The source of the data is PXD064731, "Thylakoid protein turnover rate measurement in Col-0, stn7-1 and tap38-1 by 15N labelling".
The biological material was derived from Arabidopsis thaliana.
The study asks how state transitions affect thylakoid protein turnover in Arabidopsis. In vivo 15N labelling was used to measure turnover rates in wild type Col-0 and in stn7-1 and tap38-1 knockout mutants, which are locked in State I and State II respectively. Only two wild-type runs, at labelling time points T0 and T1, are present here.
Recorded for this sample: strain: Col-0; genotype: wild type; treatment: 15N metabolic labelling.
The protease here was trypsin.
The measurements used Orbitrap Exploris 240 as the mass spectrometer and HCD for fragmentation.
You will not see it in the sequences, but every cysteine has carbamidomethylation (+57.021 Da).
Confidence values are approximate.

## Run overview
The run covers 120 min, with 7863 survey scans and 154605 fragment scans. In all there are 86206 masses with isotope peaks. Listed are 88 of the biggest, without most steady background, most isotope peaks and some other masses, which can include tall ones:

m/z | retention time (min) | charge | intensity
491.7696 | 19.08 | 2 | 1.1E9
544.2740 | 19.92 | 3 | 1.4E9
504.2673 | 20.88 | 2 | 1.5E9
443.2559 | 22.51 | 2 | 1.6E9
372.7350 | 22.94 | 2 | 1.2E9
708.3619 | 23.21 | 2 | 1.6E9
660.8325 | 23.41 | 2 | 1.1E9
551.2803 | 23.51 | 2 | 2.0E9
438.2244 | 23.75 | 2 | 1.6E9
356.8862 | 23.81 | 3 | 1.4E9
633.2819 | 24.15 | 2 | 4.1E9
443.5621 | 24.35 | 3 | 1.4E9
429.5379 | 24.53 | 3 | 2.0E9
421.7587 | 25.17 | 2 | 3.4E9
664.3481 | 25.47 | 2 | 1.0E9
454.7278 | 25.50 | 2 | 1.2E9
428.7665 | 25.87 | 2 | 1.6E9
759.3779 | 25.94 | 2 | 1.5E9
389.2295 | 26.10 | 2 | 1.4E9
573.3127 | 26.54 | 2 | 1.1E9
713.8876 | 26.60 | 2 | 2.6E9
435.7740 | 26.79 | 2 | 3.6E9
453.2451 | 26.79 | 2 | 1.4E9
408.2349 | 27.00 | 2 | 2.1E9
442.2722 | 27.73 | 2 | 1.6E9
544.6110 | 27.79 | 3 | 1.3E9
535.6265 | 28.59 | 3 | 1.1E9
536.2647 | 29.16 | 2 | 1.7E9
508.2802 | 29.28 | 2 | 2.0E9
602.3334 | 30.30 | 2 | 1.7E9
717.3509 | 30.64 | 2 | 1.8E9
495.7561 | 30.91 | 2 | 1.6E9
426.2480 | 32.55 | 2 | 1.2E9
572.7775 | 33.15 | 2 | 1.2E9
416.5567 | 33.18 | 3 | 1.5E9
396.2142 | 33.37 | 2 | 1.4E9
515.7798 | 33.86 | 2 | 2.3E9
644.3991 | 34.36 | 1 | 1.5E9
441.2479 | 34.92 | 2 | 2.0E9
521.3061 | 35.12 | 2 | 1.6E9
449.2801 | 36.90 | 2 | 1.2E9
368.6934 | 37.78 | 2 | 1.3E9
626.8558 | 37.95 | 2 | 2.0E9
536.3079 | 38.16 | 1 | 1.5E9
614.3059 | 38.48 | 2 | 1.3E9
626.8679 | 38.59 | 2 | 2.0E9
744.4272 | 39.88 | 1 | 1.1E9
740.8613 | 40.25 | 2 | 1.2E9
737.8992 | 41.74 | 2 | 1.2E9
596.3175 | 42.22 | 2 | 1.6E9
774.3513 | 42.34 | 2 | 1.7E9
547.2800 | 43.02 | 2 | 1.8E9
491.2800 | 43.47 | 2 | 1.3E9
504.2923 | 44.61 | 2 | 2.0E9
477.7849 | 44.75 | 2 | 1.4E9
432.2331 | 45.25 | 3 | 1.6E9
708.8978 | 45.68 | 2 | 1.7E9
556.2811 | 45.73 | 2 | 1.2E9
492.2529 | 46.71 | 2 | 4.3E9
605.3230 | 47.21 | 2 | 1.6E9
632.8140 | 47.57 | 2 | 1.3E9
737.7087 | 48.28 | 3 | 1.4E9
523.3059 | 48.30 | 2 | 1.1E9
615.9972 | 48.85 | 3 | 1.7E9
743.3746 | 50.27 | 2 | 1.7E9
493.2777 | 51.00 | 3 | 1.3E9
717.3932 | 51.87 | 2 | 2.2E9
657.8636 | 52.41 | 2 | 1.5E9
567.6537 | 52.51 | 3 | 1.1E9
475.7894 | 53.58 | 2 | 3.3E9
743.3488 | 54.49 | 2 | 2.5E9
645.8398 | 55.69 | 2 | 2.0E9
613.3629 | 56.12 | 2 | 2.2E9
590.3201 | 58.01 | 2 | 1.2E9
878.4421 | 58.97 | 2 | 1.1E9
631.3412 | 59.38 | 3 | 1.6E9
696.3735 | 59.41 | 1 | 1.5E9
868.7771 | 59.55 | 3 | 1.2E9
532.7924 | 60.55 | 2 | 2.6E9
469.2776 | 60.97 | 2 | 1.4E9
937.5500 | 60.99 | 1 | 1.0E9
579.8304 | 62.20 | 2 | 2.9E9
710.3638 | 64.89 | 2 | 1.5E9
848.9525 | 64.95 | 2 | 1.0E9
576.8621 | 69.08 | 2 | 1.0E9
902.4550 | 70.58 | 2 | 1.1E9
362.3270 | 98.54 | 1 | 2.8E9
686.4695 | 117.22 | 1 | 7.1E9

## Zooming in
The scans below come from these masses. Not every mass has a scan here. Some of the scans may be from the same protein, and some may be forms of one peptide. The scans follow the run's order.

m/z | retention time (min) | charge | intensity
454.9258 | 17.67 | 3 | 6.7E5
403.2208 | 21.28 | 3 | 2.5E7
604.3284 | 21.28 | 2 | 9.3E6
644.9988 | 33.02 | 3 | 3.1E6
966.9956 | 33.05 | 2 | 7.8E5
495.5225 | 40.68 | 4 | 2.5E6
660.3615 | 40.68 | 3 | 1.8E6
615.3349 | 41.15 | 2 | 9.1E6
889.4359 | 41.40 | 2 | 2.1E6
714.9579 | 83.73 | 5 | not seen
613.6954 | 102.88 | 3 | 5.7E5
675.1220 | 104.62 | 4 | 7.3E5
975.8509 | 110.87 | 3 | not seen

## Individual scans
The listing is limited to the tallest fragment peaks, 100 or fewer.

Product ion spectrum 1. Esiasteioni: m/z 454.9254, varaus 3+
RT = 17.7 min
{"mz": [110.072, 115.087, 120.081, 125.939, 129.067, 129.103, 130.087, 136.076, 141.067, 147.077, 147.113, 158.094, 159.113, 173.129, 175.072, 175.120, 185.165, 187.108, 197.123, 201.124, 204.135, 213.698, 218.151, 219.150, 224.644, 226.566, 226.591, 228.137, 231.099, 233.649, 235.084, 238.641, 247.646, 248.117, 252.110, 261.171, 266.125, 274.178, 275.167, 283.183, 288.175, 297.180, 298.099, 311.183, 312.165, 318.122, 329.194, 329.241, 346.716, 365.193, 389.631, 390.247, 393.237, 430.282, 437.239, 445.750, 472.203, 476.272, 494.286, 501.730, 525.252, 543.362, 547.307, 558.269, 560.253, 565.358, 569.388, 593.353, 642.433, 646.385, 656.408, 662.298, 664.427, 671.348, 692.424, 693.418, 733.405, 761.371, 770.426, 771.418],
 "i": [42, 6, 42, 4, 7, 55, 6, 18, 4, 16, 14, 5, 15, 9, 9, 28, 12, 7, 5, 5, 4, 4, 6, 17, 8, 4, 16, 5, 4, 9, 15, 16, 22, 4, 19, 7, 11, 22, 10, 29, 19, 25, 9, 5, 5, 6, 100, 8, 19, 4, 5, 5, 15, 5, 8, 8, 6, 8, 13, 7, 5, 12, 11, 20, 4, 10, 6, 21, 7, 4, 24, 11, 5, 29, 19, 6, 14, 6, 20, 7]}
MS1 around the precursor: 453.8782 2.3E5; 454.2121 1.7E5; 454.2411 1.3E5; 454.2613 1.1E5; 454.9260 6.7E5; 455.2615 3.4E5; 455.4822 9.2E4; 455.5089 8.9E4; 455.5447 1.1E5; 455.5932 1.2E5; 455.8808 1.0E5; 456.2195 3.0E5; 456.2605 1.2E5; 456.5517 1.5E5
Fragment annotation:
mz,ion
110.07,imm. H
120.08,b2-NH3²⁺
158.09,y1-NH3
173.13,int(TV-CO)
175.12,y1
197.12,b3²⁺
201.12,int(TV)
228.14,int(LN)
238.64,b4-H2O²⁺
247.65,b4²⁺
288.18,b5-H2O²⁺
297.18,b5²⁺
311.18,y3-H2O
312.17,y3-NH3
329.19,y3
346.72,b6²⁺
393.24,b3
476.27,b4-H2O
494.29,b4
558.27,y5
565.36,a5
593.35,b5
664.43,a6
671.35,y6
692.42,b6
770.43,y7
Top hit: RVHTVVLNDPGR (0.99)
From: Photosystem II CP47 reaction center protein (psbB, P56777)

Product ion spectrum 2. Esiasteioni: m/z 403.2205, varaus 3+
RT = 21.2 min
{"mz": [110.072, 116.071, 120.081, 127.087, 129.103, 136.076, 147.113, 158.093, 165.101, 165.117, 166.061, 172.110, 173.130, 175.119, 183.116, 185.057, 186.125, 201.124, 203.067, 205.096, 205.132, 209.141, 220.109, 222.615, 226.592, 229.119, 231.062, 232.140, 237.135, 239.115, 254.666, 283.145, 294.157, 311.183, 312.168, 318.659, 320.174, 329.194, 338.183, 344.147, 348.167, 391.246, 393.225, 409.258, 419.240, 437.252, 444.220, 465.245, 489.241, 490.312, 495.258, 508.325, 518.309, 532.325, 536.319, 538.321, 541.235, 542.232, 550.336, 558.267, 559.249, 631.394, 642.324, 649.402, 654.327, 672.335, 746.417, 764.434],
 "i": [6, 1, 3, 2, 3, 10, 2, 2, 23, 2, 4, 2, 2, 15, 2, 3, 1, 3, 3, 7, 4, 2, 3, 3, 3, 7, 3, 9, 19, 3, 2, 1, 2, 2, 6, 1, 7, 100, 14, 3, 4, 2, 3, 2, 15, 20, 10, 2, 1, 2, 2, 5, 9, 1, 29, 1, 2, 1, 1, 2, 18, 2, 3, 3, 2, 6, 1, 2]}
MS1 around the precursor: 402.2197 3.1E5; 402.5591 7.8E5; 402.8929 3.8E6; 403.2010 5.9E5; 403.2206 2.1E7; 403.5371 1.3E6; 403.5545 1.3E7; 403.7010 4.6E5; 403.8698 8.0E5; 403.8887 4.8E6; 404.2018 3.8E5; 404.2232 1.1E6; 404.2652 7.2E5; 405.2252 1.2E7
Fragment annotation:
mz,ion
110.07,imm. H
158.09,y1-NH3
165.10,y3²⁺
173.13,int(TV-CO)
175.12,y1
201.12,int(TV)
203.07,int(N(deam)D-CO)
209.14,a2
222.62,y4²⁺
229.12,int(LN(deam))
231.06,int(N(deam)D)
232.14,y2
237.14,b2
239.12,int(HT)
311.18,y3-H2O
312.17,y3-NH3
320.17,b3-H2O
329.19,y3
338.18,b3
344.15,int(LN(deam)D)
409.26,a4
419.24,b4-H2O
437.25,b4
444.22,y4
508.33,a5
518.31,b5-H2O
536.32,b5
541.24,y5-H2O
559.25,y5
631.39,b6-H2O
649.40,b6
654.33,y6-H2O
672.34,y6
746.42,b7-H2O
764.43,b7
Top hit: VHTVVLN(deam)DPGR (0.99)
From: Photosystem II CP47 reaction center protein (psbB, P56777)

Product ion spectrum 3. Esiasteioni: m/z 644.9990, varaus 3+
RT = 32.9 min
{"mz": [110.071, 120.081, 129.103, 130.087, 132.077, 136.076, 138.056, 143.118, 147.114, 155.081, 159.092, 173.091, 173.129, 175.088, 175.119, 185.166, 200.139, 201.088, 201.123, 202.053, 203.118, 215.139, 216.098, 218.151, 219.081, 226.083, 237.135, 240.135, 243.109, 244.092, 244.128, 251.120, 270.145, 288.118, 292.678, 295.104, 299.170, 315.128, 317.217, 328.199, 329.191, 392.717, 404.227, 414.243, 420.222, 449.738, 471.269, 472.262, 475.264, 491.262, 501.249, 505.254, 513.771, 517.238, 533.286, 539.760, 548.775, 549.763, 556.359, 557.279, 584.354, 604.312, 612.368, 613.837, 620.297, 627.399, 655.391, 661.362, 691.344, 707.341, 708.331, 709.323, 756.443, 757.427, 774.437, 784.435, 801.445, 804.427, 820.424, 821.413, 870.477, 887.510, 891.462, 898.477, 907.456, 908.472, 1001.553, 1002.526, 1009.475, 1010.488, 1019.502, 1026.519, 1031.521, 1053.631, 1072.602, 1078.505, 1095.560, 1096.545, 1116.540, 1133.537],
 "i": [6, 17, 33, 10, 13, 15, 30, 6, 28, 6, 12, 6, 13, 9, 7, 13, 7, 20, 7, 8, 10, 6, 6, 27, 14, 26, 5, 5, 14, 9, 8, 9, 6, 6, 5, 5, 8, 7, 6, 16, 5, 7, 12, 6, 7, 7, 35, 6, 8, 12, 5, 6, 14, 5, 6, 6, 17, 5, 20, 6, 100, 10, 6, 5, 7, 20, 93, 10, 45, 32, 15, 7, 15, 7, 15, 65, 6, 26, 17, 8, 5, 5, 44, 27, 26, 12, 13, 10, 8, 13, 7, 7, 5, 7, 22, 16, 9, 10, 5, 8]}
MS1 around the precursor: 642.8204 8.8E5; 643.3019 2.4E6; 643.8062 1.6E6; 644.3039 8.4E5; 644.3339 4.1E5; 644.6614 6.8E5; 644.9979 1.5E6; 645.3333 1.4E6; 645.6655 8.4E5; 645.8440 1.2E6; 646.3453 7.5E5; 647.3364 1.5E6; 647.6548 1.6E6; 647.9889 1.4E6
Fragment annotation:
mz,ion
120.08,b2-NH3²⁺
129.10,y1-H2O
130.09,y1-NH3
147.11,y1
159.09,imm. W
173.09,int(AE-CO)
173.13,int(SL-CO)
201.09,int(AE)
201.12,int(SL)
216.10,int(QS)
226.08,int(EN-H2O)
243.11,int(NQ)
244.09,int(EN)
288.12,int(SEA)
292.68,b6²⁺
315.13,int(AEN)
328.20,b7²⁺
392.72,b8²⁺
414.24,b4
420.22,y3
449.74,b9²⁺
471.27,b5
491.26,y4
505.25,b10-NH3²⁺
513.77,b10²⁺
548.78,b11-NH3²⁺
556.36,a6
557.28,b11²⁺
584.35,b6
613.84,b12²⁺
620.30,y5
627.40,a7
655.39,b7
707.34,y6
756.44,a8
784.44,b8
820.42,y7
870.48,a9
898.48,b9
907.46,y8
1026.52,b10
1095.56,b11-H2O
1096.55,b11-NH3
Top hit: RVSAGLAENQSLSEAWSK (0.99)
From: a variant or close relative of Photosystem II CP47 reaction center protein (psbB, P56777)

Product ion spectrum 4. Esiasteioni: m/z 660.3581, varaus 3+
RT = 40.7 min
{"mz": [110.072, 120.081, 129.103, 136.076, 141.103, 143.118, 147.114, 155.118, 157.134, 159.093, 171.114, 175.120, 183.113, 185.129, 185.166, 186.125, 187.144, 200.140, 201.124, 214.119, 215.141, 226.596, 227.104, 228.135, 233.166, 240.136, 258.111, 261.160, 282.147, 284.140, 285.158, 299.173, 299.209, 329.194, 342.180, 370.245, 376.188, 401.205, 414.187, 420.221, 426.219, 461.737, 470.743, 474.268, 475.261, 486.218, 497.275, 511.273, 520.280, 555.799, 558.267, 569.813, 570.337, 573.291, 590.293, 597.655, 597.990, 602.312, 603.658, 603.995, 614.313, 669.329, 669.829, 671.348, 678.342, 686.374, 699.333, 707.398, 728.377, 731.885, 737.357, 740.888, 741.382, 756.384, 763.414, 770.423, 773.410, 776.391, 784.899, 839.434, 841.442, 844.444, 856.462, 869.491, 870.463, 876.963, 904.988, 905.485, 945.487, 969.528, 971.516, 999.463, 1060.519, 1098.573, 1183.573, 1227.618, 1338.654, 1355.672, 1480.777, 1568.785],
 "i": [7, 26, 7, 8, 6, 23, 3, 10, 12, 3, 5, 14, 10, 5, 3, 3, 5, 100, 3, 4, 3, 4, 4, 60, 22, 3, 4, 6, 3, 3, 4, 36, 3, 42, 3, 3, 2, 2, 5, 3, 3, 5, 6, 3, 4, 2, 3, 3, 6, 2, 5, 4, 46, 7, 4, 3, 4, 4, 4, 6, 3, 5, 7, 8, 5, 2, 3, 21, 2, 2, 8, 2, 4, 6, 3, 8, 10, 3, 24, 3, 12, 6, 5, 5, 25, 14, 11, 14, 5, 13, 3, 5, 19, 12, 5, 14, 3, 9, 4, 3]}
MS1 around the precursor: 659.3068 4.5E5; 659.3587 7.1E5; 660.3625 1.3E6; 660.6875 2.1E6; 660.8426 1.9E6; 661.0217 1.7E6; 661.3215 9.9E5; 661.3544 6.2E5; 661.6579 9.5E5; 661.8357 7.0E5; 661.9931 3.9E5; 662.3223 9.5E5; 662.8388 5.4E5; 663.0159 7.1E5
Against scan 1, this peptide measures about 616.30 Da heavier. Recurring here: scan 1's y1, y3, y5, y6 and y7. Moved by the same mass, divided by the ion's charge: that scan's b4²⁺ to 555.80 (b9²⁺ here).
Fragment annotation:
mz,ion
110.07,imm. H
136.08,imm. Y
143.12,a2
159.09,imm. W
171.11,b2
175.12,y1
329.19,y3
426.22,y4-H2O
555.80,b9²⁺
558.27,y5
603.66,y15³⁺
604.00,y15³⁺ iso1
671.35,y6
756.38,b6-NH3
763.41,y13²⁺
770.42,y7
773.41,b6
856.46,y14²⁺
869.49,y8
904.99,y15²⁺
905.49,y15²⁺ iso1
Top hit: GLPWYRVHTVVLNDPGR (0.99)
From: Photosystem II CP47 reaction center protein (psbB, P56777)
Probable co-eluting peptide: NIAIGGVQEEVYHPNALR (3+), giving b2 228.14, b3 299.17, y5 570.34, y6 707.40, y7 870.46, y8 969.53, y9 1098.57, y10 1227.62, y11 1355.67, y14 1568.79

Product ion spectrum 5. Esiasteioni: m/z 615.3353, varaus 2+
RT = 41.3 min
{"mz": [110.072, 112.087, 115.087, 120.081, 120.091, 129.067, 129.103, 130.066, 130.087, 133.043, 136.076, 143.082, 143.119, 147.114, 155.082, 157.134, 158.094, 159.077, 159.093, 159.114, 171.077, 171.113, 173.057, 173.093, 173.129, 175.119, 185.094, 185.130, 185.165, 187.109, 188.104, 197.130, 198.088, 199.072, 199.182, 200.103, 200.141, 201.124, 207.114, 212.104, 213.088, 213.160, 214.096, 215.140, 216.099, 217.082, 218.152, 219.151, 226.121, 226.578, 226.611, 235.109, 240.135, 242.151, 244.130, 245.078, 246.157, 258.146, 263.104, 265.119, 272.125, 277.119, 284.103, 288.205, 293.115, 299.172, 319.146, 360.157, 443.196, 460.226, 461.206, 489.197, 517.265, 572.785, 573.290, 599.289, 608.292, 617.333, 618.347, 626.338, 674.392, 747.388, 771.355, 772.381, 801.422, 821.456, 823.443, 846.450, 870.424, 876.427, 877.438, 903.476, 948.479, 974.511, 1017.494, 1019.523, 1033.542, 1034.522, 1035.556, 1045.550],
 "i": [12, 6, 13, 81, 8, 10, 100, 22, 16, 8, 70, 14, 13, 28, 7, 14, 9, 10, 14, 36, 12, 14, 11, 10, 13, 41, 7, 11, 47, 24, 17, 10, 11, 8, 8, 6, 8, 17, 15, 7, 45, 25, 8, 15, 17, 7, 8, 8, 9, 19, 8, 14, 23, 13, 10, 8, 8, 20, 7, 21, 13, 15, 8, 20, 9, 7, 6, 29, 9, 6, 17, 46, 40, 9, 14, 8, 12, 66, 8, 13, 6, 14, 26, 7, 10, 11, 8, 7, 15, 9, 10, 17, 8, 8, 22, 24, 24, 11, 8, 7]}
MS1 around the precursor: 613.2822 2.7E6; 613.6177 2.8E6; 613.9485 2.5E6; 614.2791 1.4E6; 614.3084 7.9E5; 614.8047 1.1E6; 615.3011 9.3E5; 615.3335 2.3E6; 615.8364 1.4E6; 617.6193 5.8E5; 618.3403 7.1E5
Fragment annotation: nothing assigned
Top hit: no confident match

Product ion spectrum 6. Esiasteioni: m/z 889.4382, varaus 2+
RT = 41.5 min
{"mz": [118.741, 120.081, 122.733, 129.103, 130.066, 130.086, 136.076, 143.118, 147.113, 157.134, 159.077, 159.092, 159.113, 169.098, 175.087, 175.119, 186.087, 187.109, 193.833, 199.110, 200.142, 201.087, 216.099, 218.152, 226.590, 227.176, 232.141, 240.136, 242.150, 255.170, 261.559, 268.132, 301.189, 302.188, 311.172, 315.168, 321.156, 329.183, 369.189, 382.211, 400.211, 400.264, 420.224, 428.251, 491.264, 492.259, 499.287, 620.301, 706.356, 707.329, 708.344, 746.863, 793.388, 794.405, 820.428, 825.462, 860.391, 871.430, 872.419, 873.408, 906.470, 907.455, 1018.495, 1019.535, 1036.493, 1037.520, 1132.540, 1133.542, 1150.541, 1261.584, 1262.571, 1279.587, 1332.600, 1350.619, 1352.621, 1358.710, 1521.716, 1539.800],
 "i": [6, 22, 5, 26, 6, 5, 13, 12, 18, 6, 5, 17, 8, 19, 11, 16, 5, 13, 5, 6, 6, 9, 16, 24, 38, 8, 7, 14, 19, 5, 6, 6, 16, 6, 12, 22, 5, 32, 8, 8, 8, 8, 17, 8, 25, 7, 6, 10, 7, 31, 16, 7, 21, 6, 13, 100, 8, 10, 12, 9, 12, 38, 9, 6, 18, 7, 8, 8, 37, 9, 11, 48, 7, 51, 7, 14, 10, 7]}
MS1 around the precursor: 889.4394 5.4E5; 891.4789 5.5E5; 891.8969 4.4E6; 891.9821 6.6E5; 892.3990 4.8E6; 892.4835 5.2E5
Compared with scan 3, the neutral mass is about 155.11 Da lighter. The peaks in common include that scan's y1, y3, y4, y5, y6, y7 and y8.
Fragment annotation:
mz,ion
129.10,y1-H2O
130.09,y1-NH3
147.11,y1
159.08,int(SA)
159.09,imm. W
159.11,a2
169.10,b2-H2O
187.11,b2
201.09,int(AE)
216.10,int(SAG)
240.14,b3-H2O
242.15,int(AGL)
315.17,b4
329.18,int(SAGL)
420.22,y3
428.25,b5
491.26,y4
499.29,b6
620.30,y5
707.33,y6
820.43,y7
871.43,b9
907.46,y8
1018.50,y9-H2O
1036.49,y9
1132.54,y10-H2O
1133.54,y10-H2O iso1
1150.54,y10
1261.58,y11-H2O
1262.57,y11-NH3
1279.59,y11
1332.60,y12-H2O
1350.62,y12
Top hit: VSAGLAENQ(deam)SLSEAWSK (0.95)
From: a variant or close relative of Photosystem II CP47 reaction center protein (psbB, P56777)

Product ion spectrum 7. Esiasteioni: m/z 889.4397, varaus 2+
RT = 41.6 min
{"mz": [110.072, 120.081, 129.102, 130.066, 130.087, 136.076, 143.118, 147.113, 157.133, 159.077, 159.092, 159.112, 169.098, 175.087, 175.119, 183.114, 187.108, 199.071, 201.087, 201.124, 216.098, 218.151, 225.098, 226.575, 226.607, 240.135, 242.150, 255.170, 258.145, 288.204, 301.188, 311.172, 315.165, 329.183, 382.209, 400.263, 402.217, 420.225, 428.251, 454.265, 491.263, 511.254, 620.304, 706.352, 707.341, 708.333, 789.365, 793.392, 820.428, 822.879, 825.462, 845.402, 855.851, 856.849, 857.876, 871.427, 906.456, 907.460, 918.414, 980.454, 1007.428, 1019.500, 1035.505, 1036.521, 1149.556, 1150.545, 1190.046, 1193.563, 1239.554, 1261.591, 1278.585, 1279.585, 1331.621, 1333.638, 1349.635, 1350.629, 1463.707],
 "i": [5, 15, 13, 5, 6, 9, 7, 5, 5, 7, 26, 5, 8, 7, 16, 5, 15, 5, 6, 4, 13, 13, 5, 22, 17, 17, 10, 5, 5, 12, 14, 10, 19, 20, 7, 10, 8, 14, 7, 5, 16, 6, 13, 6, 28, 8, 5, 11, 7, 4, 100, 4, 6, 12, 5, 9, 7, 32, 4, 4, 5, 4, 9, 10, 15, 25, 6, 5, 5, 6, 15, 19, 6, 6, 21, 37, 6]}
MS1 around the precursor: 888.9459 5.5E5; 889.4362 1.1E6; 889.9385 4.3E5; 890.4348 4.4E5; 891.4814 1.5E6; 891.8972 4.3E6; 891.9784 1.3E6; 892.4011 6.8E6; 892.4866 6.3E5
The same precursor as scan 6 and at about the same time. A modification may sit on another residue here, which would move the fragments between the two sites. Recurring here: scan 6's y4, y5, y6, y7, y8, y10, y11 and y12.
Fragment annotation:
mz,ion
129.10,y1-H2O
130.09,y1-NH3
147.11,y1
159.09,imm. W
159.11,a2
169.10,b2-H2O
187.11,b2
216.10,int(SAG)
240.14,b3-H2O
242.15,int(AGL)
258.15,b3
311.17,int(QSL-H2O)
315.17,b4
329.18,int(QSL)
402.22,y3-H2O
420.23,y3
428.25,b5
491.26,y4
620.30,y5
707.34,y6
820.43,y7
871.43,b9
907.46,y8
1035.51,y9
1150.55,y10
1261.59,y11-H2O
1279.59,y11
1350.63,y12
1463.71,y13
Top hit: VSAGLAEN(deam)QSLSEAWSK (0.80); or VSAGLAENQ(deam)SLSEAWSK (0.15)
From: a variant or close relative of Photosystem II CP47 reaction center protein (psbB, P56777)

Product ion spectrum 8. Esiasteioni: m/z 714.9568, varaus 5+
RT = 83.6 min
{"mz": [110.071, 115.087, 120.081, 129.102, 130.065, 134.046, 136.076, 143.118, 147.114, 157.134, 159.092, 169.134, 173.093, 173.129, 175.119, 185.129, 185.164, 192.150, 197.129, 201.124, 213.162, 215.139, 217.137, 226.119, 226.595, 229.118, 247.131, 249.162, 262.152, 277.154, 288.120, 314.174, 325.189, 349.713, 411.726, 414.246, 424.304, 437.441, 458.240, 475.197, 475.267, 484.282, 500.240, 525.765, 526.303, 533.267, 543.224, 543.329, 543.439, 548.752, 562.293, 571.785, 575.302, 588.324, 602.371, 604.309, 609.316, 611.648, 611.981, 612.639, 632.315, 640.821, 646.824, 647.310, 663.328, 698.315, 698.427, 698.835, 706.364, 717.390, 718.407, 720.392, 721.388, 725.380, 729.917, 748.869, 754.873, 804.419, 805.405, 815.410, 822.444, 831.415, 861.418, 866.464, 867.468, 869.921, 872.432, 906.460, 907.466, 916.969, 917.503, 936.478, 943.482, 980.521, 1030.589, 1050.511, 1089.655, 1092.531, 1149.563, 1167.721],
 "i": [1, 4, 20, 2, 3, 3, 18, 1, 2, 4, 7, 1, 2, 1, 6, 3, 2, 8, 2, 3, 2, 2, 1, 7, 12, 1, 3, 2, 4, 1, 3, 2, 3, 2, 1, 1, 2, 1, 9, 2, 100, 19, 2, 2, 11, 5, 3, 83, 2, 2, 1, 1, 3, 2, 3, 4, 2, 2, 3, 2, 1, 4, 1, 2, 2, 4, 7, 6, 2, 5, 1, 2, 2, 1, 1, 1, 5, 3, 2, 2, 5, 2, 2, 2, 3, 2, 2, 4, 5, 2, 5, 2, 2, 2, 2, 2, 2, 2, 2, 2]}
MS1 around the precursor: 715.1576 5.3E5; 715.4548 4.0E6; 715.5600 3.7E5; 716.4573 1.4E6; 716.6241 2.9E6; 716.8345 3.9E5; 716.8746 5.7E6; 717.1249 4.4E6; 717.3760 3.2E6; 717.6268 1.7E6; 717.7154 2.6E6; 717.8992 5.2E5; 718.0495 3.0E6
Fragment annotation:
mz,ion
110.07,imm. H
120.08,imm. F
136.08,imm. Y
157.13,a2
159.09,imm. W
175.12,y1
185.13,b2
314.17,b3
325.19,int(VPQ)
411.73,y6²⁺
525.77,y8²⁺
575.30,y9²⁺
588.32,y4
611.65,y15³⁺
611.98,y15³⁺ iso1
632.32,y10-NH3²⁺
640.82,y10²⁺
647.31,b6
725.38,y5
754.87,y12²⁺
804.42,y13²⁺
805.41,y6-NH3
822.44,y6
861.42,b15-NH3²⁺
869.92,b15²⁺
916.97,y15²⁺
936.48,y7
1050.51,y8
Top hit: LAEEFGPEWAMQHLVPQVLDMVNNPHYLHR (0.90)
From: Serine/threonine-protein phosphatase 2A 65 kDa regulatory subunit A alpha isoform (PP2AA1, Q38845)

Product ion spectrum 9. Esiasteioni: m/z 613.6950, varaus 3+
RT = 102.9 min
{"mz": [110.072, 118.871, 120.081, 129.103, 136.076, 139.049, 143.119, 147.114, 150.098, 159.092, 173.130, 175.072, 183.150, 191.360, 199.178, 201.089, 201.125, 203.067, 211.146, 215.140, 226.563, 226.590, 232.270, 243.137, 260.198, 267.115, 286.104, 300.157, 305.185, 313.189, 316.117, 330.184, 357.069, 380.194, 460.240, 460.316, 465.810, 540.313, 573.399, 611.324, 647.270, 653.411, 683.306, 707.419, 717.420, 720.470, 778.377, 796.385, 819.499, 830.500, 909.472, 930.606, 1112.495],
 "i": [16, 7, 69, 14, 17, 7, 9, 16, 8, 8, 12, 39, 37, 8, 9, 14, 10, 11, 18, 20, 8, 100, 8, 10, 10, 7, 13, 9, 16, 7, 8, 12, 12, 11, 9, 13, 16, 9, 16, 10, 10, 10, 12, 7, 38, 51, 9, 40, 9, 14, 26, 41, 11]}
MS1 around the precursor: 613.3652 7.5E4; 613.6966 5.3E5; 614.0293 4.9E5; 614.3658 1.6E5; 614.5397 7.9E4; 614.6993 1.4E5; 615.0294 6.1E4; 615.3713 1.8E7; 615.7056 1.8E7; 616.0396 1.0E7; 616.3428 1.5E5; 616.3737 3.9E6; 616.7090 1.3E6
Fragment annotation:
mz,ion
110.07,imm. H
120.08,imm. F
129.10,y1-H2O
147.11,y1
173.13,int(LS-CO)
175.07,a2
183.15,int(LP-CO)
201.13,int(LS)
203.07,b2
211.15,int(LP)
215.14,int(TI)
243.14,int(IE)
260.20,y2
286.10,b3-H2O
380.19,int(IEH)
460.32,y4
465.81,y8²⁺
573.40,y5
683.31,b6
720.47,y6
778.38,b7-H2O
796.39,b7
909.47,b8
930.61,y8
Top hit: DSTIEHLLPIFLSLLK (0.99)
From: Serine/threonine-protein phosphatase 2A 65 kDa regulatory subunit A alpha isoform (PP2AA1, Q38845)

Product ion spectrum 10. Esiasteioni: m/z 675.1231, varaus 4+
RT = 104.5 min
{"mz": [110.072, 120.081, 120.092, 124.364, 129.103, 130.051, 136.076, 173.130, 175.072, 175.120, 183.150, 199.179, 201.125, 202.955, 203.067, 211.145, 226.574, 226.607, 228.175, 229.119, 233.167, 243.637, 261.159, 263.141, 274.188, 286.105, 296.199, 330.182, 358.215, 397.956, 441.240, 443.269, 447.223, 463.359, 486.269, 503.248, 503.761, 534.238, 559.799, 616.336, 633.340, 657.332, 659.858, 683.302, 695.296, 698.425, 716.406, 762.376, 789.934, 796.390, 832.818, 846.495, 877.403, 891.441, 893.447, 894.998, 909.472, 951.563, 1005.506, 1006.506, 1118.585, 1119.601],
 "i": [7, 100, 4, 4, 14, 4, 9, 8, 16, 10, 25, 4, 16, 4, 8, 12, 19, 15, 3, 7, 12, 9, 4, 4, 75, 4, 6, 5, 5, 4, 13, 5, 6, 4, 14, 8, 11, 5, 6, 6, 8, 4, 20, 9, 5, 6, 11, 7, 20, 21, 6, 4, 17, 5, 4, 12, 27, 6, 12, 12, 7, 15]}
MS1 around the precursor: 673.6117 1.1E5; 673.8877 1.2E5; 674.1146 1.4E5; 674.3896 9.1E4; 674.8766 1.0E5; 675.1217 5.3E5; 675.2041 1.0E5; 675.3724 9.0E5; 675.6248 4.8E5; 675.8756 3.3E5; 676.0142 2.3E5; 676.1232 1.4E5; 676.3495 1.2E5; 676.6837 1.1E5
Against scan 9, the neutral mass is about 858.40 Da heavier. The peaks in common include that scan's b2, b6, b7 and b8. Shifted by that mass, divided by the ion's charge: scan 9's y1 to 1005.51 (y8 here), y2 to 1118.59 (y9 here), y8²⁺ to 895.00 (y15²⁺ here).
Fragment annotation:
mz,ion
110.07,imm. H
120.08,imm. F
173.13,int(LS-CO)
175.07,a2
175.12,y1
183.15,int(LP-CO)
201.13,int(LS)
203.07,b2
211.15,int(LP)
233.17,int(IF-CO)
243.64,y4²⁺
261.16,int(IF)
274.19,y2
286.11,b3-H2O
358.22,int(PIF)
486.27,y4
503.25,y8²⁺
503.76,b9²⁺
559.80,y9²⁺
616.34,y10²⁺
633.34,y5
659.86,y11²⁺
683.30,b6
716.41,y12²⁺
762.38,y6
789.93,y13²⁺
796.39,b7
877.40,y7
895.00,y15²⁺
909.47,b8
1005.51,y8
1006.51,b9
1118.59,y9
1119.60,b10
Top hit: DSTIEHLLPIFLSLLKDEFPDVR (0.99)
From: Serine/threonine-protein phosphatase 2A 65 kDa regulatory subunit A alpha isoform (PP2AA1, Q38845)

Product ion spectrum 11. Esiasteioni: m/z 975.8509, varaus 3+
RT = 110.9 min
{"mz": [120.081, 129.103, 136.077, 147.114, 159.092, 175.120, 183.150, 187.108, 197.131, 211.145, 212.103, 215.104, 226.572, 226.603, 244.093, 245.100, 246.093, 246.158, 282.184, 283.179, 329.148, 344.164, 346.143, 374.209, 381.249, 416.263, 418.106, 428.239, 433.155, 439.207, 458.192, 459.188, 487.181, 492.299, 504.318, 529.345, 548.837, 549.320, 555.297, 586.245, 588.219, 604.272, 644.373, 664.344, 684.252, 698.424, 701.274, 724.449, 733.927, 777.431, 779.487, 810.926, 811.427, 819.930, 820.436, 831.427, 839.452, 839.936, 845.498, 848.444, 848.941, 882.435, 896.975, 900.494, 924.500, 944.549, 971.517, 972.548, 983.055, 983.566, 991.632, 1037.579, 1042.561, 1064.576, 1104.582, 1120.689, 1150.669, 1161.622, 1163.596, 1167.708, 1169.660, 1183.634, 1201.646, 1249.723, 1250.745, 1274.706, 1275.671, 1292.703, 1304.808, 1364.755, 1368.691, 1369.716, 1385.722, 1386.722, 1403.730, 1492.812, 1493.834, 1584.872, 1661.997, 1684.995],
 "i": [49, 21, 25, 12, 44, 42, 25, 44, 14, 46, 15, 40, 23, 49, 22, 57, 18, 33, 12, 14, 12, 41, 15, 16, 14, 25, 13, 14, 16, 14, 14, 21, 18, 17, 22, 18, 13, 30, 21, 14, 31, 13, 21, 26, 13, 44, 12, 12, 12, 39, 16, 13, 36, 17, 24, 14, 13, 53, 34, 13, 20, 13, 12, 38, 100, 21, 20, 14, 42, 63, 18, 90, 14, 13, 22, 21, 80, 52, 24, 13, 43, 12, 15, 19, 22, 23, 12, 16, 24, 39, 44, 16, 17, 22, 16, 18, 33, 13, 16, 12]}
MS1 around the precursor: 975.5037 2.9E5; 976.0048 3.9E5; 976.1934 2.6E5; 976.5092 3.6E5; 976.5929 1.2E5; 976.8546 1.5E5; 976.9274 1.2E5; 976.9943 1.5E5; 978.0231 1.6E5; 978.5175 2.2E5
Fragment annotation:
mz,ion
136.08,imm. Y
175.12,y1
245.10,b2
344.16,b3
416.26,y3
459.19,b4
529.35,y4
644.37,y5
983.06,y17²⁺
1064.58,y18²⁺
1169.66,y20²⁺
1584.87,y13
Top hit: (ac)-AMVDEPLYPIAVLIDELKNDDIQLR (0.90)
From: Serine/threonine-protein phosphatase 2A 65 kDa regulatory subunit A alpha isoform (PP2AA1, Q38845)
Probable co-eluting peptide: DVNEQDVLLFIDNIFR (2+), giving b2 215.10, b3 329.15, b4 458.19, b5 586.25, y5 664.34, b6 701.27, y6 777.43, y7 924.50, y8 1037.58, y9 1150.67, y10 1249.72, y11 1364.76, y12 1492.81

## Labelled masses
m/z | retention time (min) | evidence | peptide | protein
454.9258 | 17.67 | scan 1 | RVHTVVLNDPGR | psbB
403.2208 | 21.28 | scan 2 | VHTVVLN(deam)DPGR | psbB
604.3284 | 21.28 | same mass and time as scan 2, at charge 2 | VHTVVLN(deam)DPGR | psbB
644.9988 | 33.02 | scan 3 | RVSAGLAENQSLSEAWSK | a variant or close relative of psbB
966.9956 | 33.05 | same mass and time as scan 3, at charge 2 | RVSAGLAENQSLSEAWSK | a variant or close relative of psbB
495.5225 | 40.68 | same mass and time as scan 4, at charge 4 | GLPWYRVHTVVLNDPGR | psbB
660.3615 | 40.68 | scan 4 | GLPWYRVHTVVLNDPGR | psbB
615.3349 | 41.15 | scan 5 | unassigned | -
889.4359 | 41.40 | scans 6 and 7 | VSAGLAENQ(deam)SLSEAWSK | a variant or close relative of psbB
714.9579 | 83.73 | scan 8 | LAEEFGPEWAMQHLVPQVLDMVNNPHYLHR | PP2AA1
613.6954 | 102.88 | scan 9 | DSTIEHLLPIFLSLLK | PP2AA1
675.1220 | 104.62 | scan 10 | DSTIEHLLPIFLSLLKDEFPDVR | PP2AA1
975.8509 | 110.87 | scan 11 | (ac)-AMVDEPLYPIAVLIDELKNDDIQLR | PP2AA1

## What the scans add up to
- Scans 1, 2, 3, 4, 6 and 7: 5 peptides of Photosystem II CP47 reaction center protein (psbB, P56777) or of its close relatives.
- Scans 8, 9, 10 and 11: 4 peptides of Serine/threonine-protein phosphatase 2A 65 kDa regulatory subunit A alpha isoform (PP2AA1, Q38845). These scans cover residues 2-26, 353-375 and 463-492 of its 588 residues.